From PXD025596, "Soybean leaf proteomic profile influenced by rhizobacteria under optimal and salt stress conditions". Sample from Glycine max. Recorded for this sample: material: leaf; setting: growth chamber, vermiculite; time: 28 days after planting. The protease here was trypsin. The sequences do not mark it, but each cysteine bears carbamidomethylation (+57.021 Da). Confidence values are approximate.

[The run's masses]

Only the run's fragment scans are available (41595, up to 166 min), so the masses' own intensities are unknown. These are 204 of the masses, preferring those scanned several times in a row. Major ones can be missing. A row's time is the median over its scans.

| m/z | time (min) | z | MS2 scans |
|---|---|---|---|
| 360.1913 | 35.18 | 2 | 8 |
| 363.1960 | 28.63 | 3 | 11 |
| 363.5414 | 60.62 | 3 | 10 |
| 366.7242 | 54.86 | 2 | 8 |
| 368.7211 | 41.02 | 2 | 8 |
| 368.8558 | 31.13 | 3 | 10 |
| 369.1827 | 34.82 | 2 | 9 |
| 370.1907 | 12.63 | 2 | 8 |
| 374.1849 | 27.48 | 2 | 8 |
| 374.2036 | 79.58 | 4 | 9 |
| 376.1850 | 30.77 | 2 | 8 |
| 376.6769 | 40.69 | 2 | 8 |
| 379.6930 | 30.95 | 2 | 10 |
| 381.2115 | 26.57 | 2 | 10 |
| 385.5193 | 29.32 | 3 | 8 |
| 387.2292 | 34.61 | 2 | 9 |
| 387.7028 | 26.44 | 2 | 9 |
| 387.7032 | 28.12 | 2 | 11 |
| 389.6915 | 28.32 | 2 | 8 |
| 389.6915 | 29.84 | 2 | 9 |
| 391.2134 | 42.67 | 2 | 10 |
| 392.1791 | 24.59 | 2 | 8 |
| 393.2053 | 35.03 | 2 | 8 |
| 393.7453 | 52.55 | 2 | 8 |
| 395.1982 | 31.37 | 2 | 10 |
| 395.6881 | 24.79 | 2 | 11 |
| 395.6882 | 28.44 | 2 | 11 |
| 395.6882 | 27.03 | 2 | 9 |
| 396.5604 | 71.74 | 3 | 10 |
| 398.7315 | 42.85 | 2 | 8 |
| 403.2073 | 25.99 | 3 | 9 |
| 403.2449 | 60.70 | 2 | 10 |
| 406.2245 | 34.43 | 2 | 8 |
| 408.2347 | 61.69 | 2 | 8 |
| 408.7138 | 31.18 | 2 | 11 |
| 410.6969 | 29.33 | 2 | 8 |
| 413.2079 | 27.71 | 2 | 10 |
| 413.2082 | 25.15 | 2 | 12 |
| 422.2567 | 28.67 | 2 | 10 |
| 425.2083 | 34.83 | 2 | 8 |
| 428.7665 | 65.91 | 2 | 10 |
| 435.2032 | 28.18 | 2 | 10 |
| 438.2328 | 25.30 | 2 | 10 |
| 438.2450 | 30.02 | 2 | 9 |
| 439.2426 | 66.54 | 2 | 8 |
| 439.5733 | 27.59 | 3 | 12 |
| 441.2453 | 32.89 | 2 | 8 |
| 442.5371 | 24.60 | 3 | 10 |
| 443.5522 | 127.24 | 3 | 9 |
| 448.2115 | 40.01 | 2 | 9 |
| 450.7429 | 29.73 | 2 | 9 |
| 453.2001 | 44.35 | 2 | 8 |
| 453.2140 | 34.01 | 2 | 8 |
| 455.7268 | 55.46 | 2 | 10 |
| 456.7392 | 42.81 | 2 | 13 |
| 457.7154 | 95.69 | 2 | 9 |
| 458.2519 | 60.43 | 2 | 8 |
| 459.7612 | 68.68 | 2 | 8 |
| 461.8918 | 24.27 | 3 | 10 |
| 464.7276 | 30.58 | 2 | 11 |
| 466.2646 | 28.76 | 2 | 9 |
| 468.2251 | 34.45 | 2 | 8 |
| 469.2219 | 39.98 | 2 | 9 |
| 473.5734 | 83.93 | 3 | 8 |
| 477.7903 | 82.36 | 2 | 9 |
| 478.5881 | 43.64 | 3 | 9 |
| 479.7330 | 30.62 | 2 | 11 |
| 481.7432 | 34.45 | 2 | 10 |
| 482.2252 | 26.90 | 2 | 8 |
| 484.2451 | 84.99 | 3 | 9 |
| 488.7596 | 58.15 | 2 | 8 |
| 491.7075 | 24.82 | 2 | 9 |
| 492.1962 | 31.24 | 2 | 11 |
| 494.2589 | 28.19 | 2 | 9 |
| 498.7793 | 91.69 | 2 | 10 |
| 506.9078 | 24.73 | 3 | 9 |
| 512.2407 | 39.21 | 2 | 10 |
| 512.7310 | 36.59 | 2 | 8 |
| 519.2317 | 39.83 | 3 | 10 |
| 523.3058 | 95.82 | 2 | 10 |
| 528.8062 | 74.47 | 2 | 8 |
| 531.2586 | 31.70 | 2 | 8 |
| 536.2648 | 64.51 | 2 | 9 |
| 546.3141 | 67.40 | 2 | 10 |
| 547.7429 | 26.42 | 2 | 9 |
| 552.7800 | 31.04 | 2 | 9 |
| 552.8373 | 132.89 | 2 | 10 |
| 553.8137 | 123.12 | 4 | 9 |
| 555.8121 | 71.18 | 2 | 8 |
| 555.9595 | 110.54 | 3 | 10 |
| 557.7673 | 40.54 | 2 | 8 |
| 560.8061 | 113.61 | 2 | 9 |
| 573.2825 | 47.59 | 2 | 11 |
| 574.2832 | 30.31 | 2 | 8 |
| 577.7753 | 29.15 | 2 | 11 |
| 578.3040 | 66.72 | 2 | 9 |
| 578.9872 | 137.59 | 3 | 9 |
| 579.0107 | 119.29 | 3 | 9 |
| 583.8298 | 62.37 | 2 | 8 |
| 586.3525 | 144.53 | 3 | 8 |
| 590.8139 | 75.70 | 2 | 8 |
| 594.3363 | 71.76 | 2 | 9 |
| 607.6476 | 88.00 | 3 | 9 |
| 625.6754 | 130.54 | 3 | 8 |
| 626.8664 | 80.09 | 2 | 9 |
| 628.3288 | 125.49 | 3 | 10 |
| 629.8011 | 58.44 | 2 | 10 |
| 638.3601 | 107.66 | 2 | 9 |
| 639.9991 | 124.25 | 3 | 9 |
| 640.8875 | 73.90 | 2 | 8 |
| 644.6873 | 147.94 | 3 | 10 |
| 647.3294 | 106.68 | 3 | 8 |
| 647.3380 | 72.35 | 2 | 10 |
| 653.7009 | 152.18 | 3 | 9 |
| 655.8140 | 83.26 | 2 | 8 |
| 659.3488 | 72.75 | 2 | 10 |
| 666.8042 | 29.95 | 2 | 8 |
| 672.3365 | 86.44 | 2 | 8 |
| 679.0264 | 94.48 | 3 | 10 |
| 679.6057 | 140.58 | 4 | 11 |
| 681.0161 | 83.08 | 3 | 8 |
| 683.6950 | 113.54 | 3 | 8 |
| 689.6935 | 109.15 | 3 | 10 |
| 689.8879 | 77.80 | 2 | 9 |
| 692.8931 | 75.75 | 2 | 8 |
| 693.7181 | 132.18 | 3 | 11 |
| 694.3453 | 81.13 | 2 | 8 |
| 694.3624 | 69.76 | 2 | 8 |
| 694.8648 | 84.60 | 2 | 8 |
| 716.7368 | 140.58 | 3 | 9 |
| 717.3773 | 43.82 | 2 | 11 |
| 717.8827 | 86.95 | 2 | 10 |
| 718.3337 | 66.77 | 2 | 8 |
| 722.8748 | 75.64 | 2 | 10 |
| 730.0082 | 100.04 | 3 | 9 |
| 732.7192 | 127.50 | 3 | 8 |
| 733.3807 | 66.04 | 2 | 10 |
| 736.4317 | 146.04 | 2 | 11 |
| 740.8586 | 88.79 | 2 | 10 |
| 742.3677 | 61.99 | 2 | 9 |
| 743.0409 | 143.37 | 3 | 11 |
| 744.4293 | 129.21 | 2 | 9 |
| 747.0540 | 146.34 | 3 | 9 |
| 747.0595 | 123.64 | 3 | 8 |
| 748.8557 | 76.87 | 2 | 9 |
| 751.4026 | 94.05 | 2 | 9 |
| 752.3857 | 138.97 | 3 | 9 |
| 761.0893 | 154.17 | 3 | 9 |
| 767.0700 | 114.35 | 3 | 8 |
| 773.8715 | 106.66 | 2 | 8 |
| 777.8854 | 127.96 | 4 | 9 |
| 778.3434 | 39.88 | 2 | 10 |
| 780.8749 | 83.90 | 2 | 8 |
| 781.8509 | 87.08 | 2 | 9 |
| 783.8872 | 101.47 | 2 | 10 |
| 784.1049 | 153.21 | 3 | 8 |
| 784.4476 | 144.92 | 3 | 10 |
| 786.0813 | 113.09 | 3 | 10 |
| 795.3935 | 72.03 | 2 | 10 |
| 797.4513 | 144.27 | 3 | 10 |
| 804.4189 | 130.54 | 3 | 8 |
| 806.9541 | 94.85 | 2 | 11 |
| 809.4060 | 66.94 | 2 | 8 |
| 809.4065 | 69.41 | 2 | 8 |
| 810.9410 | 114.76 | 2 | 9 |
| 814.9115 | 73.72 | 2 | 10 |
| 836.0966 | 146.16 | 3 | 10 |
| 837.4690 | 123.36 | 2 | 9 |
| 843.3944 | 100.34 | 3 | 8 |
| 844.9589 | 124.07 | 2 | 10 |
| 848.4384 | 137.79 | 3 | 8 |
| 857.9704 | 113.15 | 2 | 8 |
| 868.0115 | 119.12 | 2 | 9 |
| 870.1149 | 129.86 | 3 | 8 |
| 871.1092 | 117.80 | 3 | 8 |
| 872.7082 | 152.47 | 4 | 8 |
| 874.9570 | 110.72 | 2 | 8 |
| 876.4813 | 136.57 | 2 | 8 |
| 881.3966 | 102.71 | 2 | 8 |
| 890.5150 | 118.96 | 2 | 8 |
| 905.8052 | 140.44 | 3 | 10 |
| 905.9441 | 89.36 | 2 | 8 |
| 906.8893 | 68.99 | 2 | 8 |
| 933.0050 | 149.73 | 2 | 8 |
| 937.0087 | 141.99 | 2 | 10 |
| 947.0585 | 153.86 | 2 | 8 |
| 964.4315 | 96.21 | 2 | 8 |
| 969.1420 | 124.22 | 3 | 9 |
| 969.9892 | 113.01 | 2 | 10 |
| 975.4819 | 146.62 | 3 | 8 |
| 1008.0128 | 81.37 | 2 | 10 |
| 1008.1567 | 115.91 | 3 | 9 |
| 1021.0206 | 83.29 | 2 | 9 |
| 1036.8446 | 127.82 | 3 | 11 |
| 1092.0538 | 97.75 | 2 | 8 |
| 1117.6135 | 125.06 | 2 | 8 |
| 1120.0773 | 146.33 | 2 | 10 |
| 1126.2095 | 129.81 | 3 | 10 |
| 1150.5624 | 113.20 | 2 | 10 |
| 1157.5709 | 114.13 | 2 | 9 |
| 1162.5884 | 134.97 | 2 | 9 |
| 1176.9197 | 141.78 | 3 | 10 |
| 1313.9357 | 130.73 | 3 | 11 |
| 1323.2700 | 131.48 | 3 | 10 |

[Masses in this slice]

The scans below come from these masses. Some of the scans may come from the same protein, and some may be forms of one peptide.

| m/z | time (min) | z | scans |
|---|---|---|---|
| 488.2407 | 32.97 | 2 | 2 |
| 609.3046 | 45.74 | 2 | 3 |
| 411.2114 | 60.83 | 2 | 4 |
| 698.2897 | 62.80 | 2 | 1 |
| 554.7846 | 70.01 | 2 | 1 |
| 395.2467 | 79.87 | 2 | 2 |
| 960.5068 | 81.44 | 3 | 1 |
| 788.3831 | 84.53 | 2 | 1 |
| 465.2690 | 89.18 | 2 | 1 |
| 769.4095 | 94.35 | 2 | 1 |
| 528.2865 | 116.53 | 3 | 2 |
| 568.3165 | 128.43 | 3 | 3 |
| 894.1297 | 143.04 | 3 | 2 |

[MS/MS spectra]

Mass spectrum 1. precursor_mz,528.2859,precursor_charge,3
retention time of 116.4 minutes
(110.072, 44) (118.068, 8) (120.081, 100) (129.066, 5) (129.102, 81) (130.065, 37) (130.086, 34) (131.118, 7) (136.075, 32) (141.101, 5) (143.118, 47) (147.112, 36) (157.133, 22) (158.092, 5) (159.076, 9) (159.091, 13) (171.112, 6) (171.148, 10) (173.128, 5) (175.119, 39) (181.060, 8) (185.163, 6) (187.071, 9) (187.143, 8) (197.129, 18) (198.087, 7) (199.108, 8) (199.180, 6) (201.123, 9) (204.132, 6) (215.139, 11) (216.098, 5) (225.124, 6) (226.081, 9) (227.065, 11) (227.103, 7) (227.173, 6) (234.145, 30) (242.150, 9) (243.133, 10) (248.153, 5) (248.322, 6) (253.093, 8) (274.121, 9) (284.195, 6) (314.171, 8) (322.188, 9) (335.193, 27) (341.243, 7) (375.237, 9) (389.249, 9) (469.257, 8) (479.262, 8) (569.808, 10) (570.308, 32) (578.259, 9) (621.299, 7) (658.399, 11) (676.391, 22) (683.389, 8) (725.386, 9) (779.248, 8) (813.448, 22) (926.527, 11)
Fragment ions: 147.112 is y1 +K | 234.145 is y2 +S | 335.193 is y3 +T | 676.391 is y6 +DLI | 813.448 is y7 +H | 926.527 is y8 +L | 129.102 is y1-H2O | 130.086 is y1-NH3 | 569.808 is y10-NH3++ | 226.081 is b2-H2O | 227.065 is b2-NH3 | 216.098 is a2 | 479.262 is int LHDL | 110.072 is immonium H
Possible identities:
  QDALQTLHDLITSK (fairly high, 90%)
From: Eukaryotic translation initiation factor 3 subunit A (LOC100803796, I1JPD4)

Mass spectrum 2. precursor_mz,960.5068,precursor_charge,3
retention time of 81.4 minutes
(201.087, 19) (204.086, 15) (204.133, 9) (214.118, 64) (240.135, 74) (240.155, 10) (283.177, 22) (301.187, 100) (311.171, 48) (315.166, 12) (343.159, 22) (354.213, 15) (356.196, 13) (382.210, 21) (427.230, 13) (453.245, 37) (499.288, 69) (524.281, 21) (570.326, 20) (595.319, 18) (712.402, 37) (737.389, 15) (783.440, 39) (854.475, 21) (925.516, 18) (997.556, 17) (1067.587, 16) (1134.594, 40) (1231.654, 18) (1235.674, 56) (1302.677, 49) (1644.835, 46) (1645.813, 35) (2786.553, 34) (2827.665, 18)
Fragment ions: 204.133 is y2 +GK | 301.187 is y3 +P | 499.288 is y5 +PT | 570.326 is y6 +A | 712.402 is y8 +AA | 783.440 is y9 +A | 854.475 is y10 +A | 925.516 is y11 +A | 1067.587 is y13 +AA | 1235.674 is y15 +PA | 214.118 is b3 +AAA | 343.159 is b4 +E | 1644.835 is b18 | 283.177 is y3-H2O | 315.166 is a4 | 201.087 is int AE | 240.135 is int AAP | 311.171 is int AAPA | 382.210 is int PAAAA | 453.245 is int PAAAAA
Possible identities:
  AAAEPAPPARPLESGSAAPAAAAAAAAAPTPGK (fairly high, 90%)
From: Eukaryotic translation initiation factor 3 subunit A (LOC100803796, I1JPD4)

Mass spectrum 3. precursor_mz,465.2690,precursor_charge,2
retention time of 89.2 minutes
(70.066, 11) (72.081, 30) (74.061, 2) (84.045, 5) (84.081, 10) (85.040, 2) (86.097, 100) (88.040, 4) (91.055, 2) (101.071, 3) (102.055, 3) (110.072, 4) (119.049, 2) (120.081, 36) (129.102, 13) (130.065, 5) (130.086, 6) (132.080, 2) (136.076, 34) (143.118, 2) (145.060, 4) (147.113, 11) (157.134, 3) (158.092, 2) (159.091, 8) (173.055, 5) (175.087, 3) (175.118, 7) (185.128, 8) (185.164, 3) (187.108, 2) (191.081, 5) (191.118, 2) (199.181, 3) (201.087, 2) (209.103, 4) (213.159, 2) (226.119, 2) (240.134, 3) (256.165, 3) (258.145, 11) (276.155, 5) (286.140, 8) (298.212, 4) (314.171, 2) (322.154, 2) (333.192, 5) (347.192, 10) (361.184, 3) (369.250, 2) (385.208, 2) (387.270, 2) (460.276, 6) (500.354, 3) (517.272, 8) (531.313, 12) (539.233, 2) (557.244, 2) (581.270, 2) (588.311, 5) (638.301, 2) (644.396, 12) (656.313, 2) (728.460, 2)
Fragment ions: 147.113 is y1 +K | 276.155 is y2 +E | 347.192 is y3 +A | 460.276 is y4 +L | 531.313 is y5 +A | 644.396 is y6 +L | 173.055 is b2 +DG | 286.140 is b3 +L | 129.102 is y1-H2O | 130.086 is y1-NH3 | 88.040 is a1 | 145.060 is a2 | 258.145 is a3 | 157.134 is int LA-CO | 185.128 is int LA | 201.087 is int AE | 256.165 is int ALA | 298.212 is int LLA | 314.171 is int LAE | 369.250 is int LALA | 385.208 is int ALAE | 84.045 is immonium E-H2O | 84.081 is immonium K-NH3 | 86.097 is immonium L/I | 102.055 is immonium E
Possible identities:
  DGLLALAEK (high, 99%)
From: Serpin domain-containing protein (LOC100775287, I1JTG3)

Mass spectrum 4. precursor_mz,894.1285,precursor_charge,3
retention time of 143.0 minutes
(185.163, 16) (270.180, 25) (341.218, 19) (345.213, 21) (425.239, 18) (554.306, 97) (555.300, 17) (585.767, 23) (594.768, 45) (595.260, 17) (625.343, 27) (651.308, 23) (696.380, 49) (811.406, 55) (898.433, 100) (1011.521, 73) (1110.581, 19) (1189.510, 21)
Fragment ions: 554.306 is y6 | 625.343 is y7 +A | 696.380 is y8 +A | 811.406 is y9 +D | 898.433 is y10 +S | 1011.521 is y11 +L | 1110.581 is y12 +V | 594.768 is b11++ | 651.308 is b12++ +L | 585.767 is b11-H2O++ | 270.180 is int VAV | 341.218 is int QLV
Possible identities:
  STDHLNSFASQLVAVVLSDAAPAGGPR (fairly high, 90%)
From: Serpin domain-containing protein (LOC100775287, I1JTG3)

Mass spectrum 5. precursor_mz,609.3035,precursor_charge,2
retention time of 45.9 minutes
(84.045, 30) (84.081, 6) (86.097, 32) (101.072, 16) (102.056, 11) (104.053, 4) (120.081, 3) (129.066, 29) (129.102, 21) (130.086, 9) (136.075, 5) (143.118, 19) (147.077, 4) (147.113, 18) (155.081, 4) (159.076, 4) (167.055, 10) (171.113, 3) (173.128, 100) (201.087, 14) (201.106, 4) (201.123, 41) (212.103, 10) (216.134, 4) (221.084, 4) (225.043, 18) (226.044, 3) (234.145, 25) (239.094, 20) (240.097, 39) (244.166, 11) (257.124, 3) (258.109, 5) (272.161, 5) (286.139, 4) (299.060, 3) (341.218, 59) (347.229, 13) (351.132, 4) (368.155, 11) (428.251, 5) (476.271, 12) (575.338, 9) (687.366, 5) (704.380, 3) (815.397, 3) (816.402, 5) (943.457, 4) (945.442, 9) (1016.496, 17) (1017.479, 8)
Fragment ions: 147.113 is y1 +K | 234.145 is y2 +S | 347.229 is y3 +L | 476.271 is y4 +E | 575.338 is y5 +V | 704.380 is y6 +E | 258.109 is b2 +EQ | 129.102 is y1-H2O | 130.086 is y1-NH3 | 216.134 is y2-H2O | 240.097 is b2-H2O | 368.155 is b3-H2O | 102.056 is a1 | 84.045 is immonium E-H2O | 84.081 is immonium K-NH3 | 86.097 is immonium L/I | 101.072 is immonium Q
Possible identities:
  EQQQEVELSK (high, 99%)
From: Eukaryotic translation initiation factor 3 subunit A (LOC100803796, I1JPD4)

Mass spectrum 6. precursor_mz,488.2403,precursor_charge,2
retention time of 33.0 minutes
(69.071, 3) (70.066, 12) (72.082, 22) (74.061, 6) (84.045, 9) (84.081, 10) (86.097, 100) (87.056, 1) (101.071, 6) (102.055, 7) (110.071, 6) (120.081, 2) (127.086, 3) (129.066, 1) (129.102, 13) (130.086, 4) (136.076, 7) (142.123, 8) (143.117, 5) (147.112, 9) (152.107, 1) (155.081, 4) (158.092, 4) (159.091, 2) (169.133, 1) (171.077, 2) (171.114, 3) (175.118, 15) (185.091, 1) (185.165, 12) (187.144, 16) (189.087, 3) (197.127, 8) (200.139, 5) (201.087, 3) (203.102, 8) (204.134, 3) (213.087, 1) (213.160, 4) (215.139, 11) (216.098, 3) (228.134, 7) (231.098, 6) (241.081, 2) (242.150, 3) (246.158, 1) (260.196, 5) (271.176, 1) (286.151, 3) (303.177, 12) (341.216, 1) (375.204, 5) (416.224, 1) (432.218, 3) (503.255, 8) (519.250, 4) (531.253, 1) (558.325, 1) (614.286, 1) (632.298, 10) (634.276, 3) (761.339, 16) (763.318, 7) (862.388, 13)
Fragment ions: 175.118 is y1 +R | 303.177 is y2 +Q | 432.218 is y3 +E | 503.255 is y4 +A | 632.298 is y5 +E | 761.339 is y6 +E | 862.388 is y7 +T | 215.139 is b2 +IT | 158.092 is y1-NH3 | 286.151 is y2-NH3 | 614.286 is y5-H2O | 197.127 is b2-H2O | 187.144 is a2 | 201.087 is int EA | 203.102 is int TE-CO | 213.087 is int TE-H2O | 231.098 is int TE | 74.061 is immonium T | 84.045 is immonium E-H2O | 86.097 is immonium L/I | 101.071 is immonium Q | 102.055 is immonium E
Possible identities:
  ITEEAEQR (high, 99%)
From: Eukaryotic translation initiation factor 3 subunit A (LOC100803796, I1JPD4)

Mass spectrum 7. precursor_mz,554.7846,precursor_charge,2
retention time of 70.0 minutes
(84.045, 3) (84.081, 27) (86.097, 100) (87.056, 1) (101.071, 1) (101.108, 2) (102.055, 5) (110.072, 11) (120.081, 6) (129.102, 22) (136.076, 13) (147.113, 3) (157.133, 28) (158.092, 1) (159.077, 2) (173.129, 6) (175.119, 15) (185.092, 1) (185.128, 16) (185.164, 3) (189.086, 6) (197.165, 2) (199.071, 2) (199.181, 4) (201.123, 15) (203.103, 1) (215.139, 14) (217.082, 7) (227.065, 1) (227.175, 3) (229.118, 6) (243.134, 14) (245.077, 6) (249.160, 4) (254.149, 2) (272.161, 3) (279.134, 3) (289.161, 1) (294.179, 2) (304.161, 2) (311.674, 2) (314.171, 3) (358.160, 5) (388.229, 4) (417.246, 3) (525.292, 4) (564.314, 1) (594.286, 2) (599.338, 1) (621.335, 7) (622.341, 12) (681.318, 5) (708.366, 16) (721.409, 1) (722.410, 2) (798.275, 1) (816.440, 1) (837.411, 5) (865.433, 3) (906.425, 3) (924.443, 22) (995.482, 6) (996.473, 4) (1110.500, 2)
Fragment ions: 175.119 is y1 +R | 304.161 is y2 +E | 417.246 is y3 +L | 564.314 is y4 +F | 621.335 is y5 +G | 708.366 is y6 +S | 837.411 is y7 +E | 924.443 is y8 +S | 995.482 is y9 +A | 185.128 is b2 +LA | 272.161 is b3 +S | 158.092 is y1-NH3 | 906.425 is y8-H2O | 254.149 is b3-H2O | 157.133 is a2 | 159.077 is int AS | 189.086 is int SE-CO | 199.071 is int SE-H2O | 215.139 is int LE-CO | 217.082 is int SE | 243.134 is int LE | 84.045 is immonium E-H2O | 86.097 is immonium L/I | 102.055 is immonium E | 120.081 is immonium F
Possible identities:
  LASESGFLER (high, 99%)
From: Serpin domain-containing protein (LOC100775287, I1JTG3)
Another precursor seems to contribute: KLEDIVPSSHNCDVPHVNR, charge 4, m/z 554.78; its peaks: 289.161 is y2 | 388.229 is y3 | 525.292 is y4 | 599.338 is b5 | 622.341 is y5 | 721.409 is y6 | 996.473 is y8

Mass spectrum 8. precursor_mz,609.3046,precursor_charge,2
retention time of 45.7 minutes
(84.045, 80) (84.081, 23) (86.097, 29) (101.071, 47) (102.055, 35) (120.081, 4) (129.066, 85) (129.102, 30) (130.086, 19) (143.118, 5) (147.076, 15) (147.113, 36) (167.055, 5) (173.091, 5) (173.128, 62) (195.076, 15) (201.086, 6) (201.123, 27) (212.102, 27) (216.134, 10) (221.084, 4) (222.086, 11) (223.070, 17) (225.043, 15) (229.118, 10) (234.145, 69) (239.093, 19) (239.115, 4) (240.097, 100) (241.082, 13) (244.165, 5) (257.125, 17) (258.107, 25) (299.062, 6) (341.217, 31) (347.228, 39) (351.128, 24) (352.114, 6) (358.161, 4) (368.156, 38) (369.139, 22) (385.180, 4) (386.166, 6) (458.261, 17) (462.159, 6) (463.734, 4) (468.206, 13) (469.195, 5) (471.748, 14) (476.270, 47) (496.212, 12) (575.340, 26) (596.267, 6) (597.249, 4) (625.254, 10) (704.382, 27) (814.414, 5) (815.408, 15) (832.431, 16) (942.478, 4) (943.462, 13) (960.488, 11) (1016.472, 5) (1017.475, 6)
The same precursor as scan 5 and at about the same time. Shared peaks include that scan's b2, y1, y2, y3, y4, y5 and y6.
Fragment ions: 147.113 is y1 +K | 234.145 is y2 +S | 347.228 is y3 +L | 476.270 is y4 +E | 575.340 is y5 +V | 704.382 is y6 +E | 832.431 is y7 +Q | 960.488 is y8 +Q | 258.107 is b2 +EQ | 386.166 is b3 +Q | 129.102 is y1-H2O | 130.086 is y1-NH3 | 216.134 is y2-H2O | 458.261 is y4-H2O | 815.408 is y7-NH3 | 942.478 is y8-H2O | 943.462 is y8-NH3 | 471.748 is y8-H2O++ | 240.097 is b2-H2O | 241.082 is b2-NH3 | 368.156 is b3-H2O | 369.139 is b3-NH3 | 496.212 is b4-H2O | 625.254 is b5-H2O | 102.055 is a1 | 173.128 is int LS-CO | 201.123 is int LS | 229.118 is int EV | 257.125 is int QQ | 358.161 is int EVE | 385.180 is int QQQ | 84.045 is immonium E-H2O | 84.081 is immonium K-NH3 | 86.097 is immonium L/I | 101.071 is immonium Q
Possible identities:
  EQQQEVELSK (high, 99%)
From: Eukaryotic translation initiation factor 3 subunit A (LOC100803796, I1JPD4)

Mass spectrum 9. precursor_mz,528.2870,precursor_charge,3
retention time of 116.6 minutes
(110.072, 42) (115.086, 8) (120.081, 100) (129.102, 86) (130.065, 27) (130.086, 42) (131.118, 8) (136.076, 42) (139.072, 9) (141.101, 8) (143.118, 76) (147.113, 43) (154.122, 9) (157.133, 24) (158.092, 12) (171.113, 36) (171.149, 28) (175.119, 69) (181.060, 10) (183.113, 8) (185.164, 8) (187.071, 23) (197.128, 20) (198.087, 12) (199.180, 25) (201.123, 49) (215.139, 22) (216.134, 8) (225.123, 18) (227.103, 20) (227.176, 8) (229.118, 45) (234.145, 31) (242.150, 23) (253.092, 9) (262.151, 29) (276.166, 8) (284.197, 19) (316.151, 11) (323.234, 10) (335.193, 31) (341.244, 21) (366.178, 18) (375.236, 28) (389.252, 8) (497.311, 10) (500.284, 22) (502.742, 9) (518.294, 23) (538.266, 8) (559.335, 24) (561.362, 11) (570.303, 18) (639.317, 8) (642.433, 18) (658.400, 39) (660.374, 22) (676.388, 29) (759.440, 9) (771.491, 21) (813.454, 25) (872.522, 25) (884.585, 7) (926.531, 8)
Same precursor as scan 1 and at about the same time. The peaks in common include scan 1's y1, y2, y3, y6, y7 and y8.
Fragment ions: 147.113 is y1 +K | 234.145 is y2 +S | 335.193 is y3 +T | 561.362 is y5 +LI | 676.388 is y6 +D | 813.454 is y7 +H | 926.531 is y8 +L | 129.102 is y1-H2O | 130.086 is y1-NH3 | 216.134 is y2-H2O | 538.266 is b5-H2O | 639.317 is b6-H2O | 502.742 is b9-H2O++ | 110.072 is immonium H
Possible identities:
  QDALQTLHDLITSK (high, 99%)
From: Eukaryotic translation initiation factor 3 subunit A (LOC100803796, I1JPD4)

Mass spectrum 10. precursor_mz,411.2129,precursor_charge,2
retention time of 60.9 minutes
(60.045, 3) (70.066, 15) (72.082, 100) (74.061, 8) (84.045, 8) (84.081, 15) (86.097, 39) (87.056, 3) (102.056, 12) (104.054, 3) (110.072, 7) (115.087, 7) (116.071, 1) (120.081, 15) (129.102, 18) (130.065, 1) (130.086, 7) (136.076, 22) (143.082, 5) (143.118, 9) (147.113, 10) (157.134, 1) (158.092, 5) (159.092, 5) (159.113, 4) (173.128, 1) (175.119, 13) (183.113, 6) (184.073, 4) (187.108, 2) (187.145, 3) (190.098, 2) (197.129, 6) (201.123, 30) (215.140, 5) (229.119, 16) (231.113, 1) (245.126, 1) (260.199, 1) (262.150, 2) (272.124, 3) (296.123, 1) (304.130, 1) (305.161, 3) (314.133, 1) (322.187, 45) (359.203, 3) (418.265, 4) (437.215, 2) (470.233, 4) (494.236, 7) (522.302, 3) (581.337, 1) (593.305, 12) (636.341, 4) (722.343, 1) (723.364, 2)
Fragment ions: 175.119 is y1 +R | 322.187 is y2 +F | 437.215 is y3 +D | 494.236 is y4 +G | 593.305 is y5 +V | 722.343 is y6 +E | 229.119 is b2 +VE | 158.092 is y1-NH3 | 305.161 is y2-NH3 | 201.123 is a2 | 272.124 is int VGD | 72.082 is immonium V | 84.045 is immonium E-H2O | 102.056 is immonium E | 120.081 is immonium F
Possible identities:
  VEVGDFR (high, 99%)
From: Serpin domain-containing protein (LOC100775287, I1JTG3)

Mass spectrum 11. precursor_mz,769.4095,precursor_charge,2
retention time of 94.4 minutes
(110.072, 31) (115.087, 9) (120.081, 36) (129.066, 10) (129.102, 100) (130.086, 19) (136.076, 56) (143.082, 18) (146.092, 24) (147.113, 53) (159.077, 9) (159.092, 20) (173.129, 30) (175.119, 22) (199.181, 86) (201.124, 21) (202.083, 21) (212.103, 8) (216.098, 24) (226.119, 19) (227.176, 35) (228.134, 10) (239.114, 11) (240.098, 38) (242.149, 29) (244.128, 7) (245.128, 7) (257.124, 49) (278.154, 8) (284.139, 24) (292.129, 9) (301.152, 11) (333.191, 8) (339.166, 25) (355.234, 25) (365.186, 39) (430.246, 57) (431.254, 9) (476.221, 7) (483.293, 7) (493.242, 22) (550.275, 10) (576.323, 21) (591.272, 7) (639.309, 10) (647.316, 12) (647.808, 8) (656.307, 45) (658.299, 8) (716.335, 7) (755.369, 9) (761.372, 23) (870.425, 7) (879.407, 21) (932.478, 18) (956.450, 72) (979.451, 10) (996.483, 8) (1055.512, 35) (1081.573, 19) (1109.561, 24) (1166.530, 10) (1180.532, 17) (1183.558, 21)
Fragment ions: 147.113 is y1 +K | 278.154 is y2 +M | 365.186 is y3 +S | 493.242 is y4 +Q | 656.307 is y5 +Y | 755.369 is y6 +V | 956.450 is y8 +SN | 1055.512 is y9 +V | 1183.558 is y10 +Q | 227.176 is b2 +LL | 355.234 is b3 +Q | 483.293 is b4 +Q | 129.102 is y1-H2O | 130.086 is y1-NH3 | 476.221 is y4-NH3 | 647.316 is y11-H2O++ | 647.808 is y11-NH3++ | 199.181 is a2 | 301.152 is int VSN | 136.076 is immonium Y
Possible identities:
  LLQQVSNVYQSMK (high, 99%)
From: Eukaryotic translation initiation factor 3 subunit A (LOC100803796, I1JPD4)

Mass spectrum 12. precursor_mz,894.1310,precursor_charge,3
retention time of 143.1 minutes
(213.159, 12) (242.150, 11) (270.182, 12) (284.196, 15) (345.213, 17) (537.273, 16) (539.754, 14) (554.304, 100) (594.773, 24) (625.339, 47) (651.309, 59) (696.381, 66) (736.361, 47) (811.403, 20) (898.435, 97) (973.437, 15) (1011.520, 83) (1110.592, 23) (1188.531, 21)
The same precursor as scan 4 and at about the same time. The peaks in common include that scan's b12++, y6, y7, y8, y9, y10, y11 and y12.
Fragment ions: 554.304 is y6 | 625.339 is y7 +A | 696.381 is y8 +A | 811.403 is y9 +D | 898.435 is y10 +S | 1011.520 is y11 +L | 1110.592 is y12 +V | 973.437 is b9 | 1188.531 is b11 +SQ | 594.773 is b11++ | 651.309 is b12++ +L | 736.361 is b14++ +VA | 537.273 is y6-NH3 | 213.159 is int LV | 242.150 is int QL | 270.182 is int VAV | 284.196 is int LVA
Possible identities:
  STDHLNSFASQLVAVVLSDAAPAGGPR (fairly high, 90%)
From: Serpin domain-containing protein (LOC100775287, I1JTG3)

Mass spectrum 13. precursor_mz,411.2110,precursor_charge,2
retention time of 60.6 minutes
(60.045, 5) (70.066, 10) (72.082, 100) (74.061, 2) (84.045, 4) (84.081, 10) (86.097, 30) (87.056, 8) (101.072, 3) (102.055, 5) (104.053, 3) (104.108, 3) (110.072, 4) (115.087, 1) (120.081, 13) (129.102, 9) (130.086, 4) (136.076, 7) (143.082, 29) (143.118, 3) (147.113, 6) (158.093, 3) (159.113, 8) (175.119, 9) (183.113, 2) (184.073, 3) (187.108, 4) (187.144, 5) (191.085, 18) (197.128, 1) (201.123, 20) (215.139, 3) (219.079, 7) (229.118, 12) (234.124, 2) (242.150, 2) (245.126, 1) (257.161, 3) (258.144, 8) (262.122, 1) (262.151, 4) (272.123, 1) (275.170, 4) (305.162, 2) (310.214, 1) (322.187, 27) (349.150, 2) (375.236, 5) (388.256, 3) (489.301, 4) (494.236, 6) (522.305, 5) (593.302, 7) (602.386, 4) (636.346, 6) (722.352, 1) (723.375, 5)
The same precursor as scan 10 and at about the same time. Recurring here: that scan's b2, y1, y2, y4, y5 and y6.
Fragment ions: 175.119 is y1 +R | 322.187 is y2 +F | 494.236 is y4 +GD | 593.302 is y5 +V | 722.352 is y6 +E | 229.118 is b2 +VE | 158.093 is y1-NH3 | 305.162 is y2-NH3 | 201.123 is a2 | 272.123 is int VGD | 72.082 is immonium V | 84.045 is immonium E-H2O | 102.055 is immonium E | 120.081 is immonium F
Possible identities:
  VEVGDFR (high, 98%)
From: Serpin domain-containing protein (LOC100775287, I1JTG3)
Another precursor seems to contribute: VSNFLSR, charge 2, m/z 411.73; its peaks: 187.108 is b2 | 262.151 is y2 | 375.236 is y3 | 522.305 is y4 | 636.346 is y5 | 723.375 is y6

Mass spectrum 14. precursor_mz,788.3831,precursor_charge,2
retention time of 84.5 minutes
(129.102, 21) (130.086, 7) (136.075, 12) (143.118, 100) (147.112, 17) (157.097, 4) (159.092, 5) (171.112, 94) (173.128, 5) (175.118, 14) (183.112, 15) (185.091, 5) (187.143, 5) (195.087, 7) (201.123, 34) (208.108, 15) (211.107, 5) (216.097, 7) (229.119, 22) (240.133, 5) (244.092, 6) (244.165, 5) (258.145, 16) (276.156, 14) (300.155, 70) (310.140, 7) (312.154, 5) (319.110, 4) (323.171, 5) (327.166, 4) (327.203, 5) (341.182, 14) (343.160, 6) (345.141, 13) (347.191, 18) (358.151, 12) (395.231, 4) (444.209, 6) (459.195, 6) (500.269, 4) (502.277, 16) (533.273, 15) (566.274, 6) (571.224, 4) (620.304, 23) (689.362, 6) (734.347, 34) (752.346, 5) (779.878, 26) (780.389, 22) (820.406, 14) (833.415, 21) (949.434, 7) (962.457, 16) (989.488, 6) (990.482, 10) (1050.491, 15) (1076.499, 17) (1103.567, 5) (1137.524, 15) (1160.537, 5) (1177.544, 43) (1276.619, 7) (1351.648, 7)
Fragment ions: 147.112 is y1 +K | 276.156 is y2 +E | 347.191 is y3 +A | 533.273 is y4 +W | 620.304 is y5 +S | 734.347 is y6 +N | 833.415 is y7 +V | 962.457 is y8 +E | 1076.499 is y9 +N | 1177.544 is y10 +T | 1276.619 is y11 +V | 171.112 is b2 +AV | 300.155 is b3 +E | 500.269 is b5 +VT | 129.102 is y1-H2O | 130.086 is y1-NH3 | 258.145 is y2-H2O | 143.118 is a2 | 779.878 is prec-NH3++ | 173.128 is int VT-CO | 183.112 is int VT-H2O | 201.123 is int VT | 211.107 is int VE-H2O | 216.097 is int TN | 229.119 is int VE | 244.092 is int NE | 343.160 is int NEV | 345.141 is int TNE | 444.209 is int EVTN | 459.195 is int NSWA | 159.092 is immonium W
Possible identities:
  AVEVTNEVNSWAEK (high, 99%)
From: Serpin domain-containing protein (LOC100775287, I1JTG3)

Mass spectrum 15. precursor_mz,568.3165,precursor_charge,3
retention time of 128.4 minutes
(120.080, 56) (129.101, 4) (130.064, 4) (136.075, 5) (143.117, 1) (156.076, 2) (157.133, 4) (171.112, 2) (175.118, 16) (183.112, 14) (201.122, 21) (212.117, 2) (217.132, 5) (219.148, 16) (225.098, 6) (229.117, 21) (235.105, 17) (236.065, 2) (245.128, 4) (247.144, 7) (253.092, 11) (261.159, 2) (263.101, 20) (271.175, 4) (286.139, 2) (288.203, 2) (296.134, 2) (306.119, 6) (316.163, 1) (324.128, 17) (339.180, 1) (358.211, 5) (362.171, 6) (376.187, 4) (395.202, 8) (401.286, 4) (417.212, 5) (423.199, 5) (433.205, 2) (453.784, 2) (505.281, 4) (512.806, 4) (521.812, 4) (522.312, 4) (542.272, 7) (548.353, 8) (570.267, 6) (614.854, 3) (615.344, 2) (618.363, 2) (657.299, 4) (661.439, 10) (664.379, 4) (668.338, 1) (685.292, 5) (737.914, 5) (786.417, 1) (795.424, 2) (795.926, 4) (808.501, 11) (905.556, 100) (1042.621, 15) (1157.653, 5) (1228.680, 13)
Fragment ions: 175.118 is y1 +R | 288.203 is y2 +I | 401.286 is y3 +L | 548.353 is y4 +F | 661.439 is y5 +L | 808.501 is y6 +F | 905.556 is y7 +P | 1042.621 is y8 +H | 521.812 is y8++ | 1157.653 is y9 +D | 1228.680 is y10 +A | 614.854 is y10++ | 664.379 is y11++ +V | 737.914 is y12++ +F | 795.424 is y13++ +D | 229.117 is b2 +ID | 376.187 is b3 +F | 271.175 is y2-NH3 | 786.417 is y13-H2O++ | 201.122 is a2 | 143.117 is int VA-CO | 171.112 is int VA | 217.132 is int PF-CO | 219.148 is int FV-CO | 225.098 is int DH-CO | 235.105 is int DF-CO | 245.128 is int PF | 247.144 is int FV | 253.092 is int DH | 261.159 is int FL | 263.101 is int DF | 286.139 is int VAD | 324.128 is int ADH | 358.211 is int PFL | 362.171 is int DFV | 423.199 is int VADH | 433.205 is int DFVA | 505.281 is int PFLF | 618.363 is int PFLFL | 120.080 is immonium F | 522.312 is y8++ isotope
Possible identities:
  IDFVADHPFLFLIR (high, 99%)
From: Serpin domain-containing protein (LOC100775287, I1JTG3)

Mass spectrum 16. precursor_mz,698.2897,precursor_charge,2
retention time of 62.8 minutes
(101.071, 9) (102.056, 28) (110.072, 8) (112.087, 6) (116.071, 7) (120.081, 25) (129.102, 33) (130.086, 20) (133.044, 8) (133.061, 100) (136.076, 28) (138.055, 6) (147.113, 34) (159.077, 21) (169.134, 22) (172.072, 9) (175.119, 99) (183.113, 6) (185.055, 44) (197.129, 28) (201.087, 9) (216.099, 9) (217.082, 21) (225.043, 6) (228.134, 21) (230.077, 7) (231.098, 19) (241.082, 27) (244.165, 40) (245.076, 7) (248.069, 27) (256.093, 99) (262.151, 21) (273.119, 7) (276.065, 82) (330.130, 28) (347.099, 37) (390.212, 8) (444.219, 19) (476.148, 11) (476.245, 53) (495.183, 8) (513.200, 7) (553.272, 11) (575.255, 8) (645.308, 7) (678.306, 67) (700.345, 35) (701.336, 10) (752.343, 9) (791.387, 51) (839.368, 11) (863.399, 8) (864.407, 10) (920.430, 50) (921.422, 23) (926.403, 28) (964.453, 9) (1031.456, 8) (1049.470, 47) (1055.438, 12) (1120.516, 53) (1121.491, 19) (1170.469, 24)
Fragment ions: 175.119 is y1 +R | 476.245 is y4 +SVD | 678.306 is y6 +SD | 791.387 is y7 +I | 920.430 is y8 +E | 1049.470 is y9 +E | 1120.516 is y10 +A | 276.065 is b2 +DC | 347.099 is b3 +A | 476.148 is b4 +E | 273.119 is y2-NH3 | 1031.456 is y9-H2O | 248.069 is a2 | 330.130 is int AEE | 102.056 is immonium E | 112.087 is immonium R-NH3 | 133.044 is immonium C(cam)
Possible identities:
  DCAEEISDSVDR (high, 99%)
From: Pectinesterase inhibitor domain-containing protein (LOC100527116, C6T3C5)

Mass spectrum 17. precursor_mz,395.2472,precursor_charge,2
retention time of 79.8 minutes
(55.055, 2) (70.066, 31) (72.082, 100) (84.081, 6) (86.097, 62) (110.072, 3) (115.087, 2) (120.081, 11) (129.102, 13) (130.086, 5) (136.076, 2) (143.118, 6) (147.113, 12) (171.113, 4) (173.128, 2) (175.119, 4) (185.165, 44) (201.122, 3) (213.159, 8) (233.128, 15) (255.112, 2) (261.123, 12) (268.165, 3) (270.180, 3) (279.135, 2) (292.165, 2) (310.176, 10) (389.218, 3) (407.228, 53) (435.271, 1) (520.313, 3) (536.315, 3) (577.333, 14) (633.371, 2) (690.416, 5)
Fragment ions: 147.113 is y1 +K | 310.176 is y2 +Y | 407.228 is y3 +P | 520.313 is y4 +L | 577.333 is y5 +G | 690.416 is y6 +L | 213.159 is b2 +VL | 270.180 is b3 +G | 129.102 is y1-H2O | 130.086 is y1-NH3 | 292.165 is y2-H2O | 389.218 is y3-H2O | 185.165 is a2 | 143.118 is int LG-CO | 171.113 is int LG | 233.128 is int PY-CO | 261.123 is int PY | 268.165 is int GLP | 70.066 is immonium P | 72.082 is immonium V | 84.081 is immonium K-NH3 | 86.097 is immonium L/I | 136.076 is immonium Y
Possible identities:
  VLGLPYK (high, 99%)
From: Serpin domain-containing protein (LOC100775287, I1JTG3)

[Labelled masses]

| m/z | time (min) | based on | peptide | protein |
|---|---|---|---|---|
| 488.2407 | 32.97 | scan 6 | ITEEAEQR | Eukaryotic translation initiation factor 3 subunit A (I1JPD4) |
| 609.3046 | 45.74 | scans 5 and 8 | EQQQEVELSK | Eukaryotic translation initiation factor 3 subunit A (I1JPD4) |
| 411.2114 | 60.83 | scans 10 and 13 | VEVGDFR | Serpin domain-containing protein (I1JTG3) |
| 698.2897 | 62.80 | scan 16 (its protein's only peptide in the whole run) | DCAEEISDSVDR | Pectinesterase inhibitor domain-containing protein (C6T3C5) (rests on one peptide) |
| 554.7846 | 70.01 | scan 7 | LASESGFLER | Serpin domain-containing protein (I1JTG3) |
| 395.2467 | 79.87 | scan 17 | VLGLPYK | Serpin domain-containing protein (I1JTG3) |
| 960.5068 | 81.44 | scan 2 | AAAEPAPPARPLESGSAAPAAAAAAAAAPTPGK | Eukaryotic translation initiation factor 3 subunit A (I1JPD4) |
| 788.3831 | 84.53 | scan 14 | AVEVTNEVNSWAEK | Serpin domain-containing protein (I1JTG3) |
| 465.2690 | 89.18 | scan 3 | DGLLALAEK | Serpin domain-containing protein (I1JTG3) |
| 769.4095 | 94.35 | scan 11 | LLQQVSNVYQSMK | Eukaryotic translation initiation factor 3 subunit A (I1JPD4) |
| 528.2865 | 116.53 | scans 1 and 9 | QDALQTLHDLITSK | Eukaryotic translation initiation factor 3 subunit A (I1JPD4) |
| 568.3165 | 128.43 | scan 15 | IDFVADHPFLFLIR | Serpin domain-containing protein (I1JTG3) |
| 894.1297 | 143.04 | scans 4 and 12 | STDHLNSFASQLVAVVLSDAAPAGGPR | Serpin domain-containing protein (I1JTG3) |

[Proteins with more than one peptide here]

- Scans 1, 2, 5, 6, 8, 9 and 11: 5 peptides of Eukaryotic translation initiation factor 3 subunit A (LOC100803796, I1JPD4). These scans cover residues 24-37, 454-466, 599-606, 721-730 and 862-894 of its 958 residues.
- Scans 3, 4, 7, 10, 12, 13, 14, 15 and 17: 7 peptides of Serpin domain-containing protein (LOC100775287, I1JTG3). These scans cover residues 65-91, 131-144, 220-226, 245-263, 270-276 and 357-370 of its 389 residues.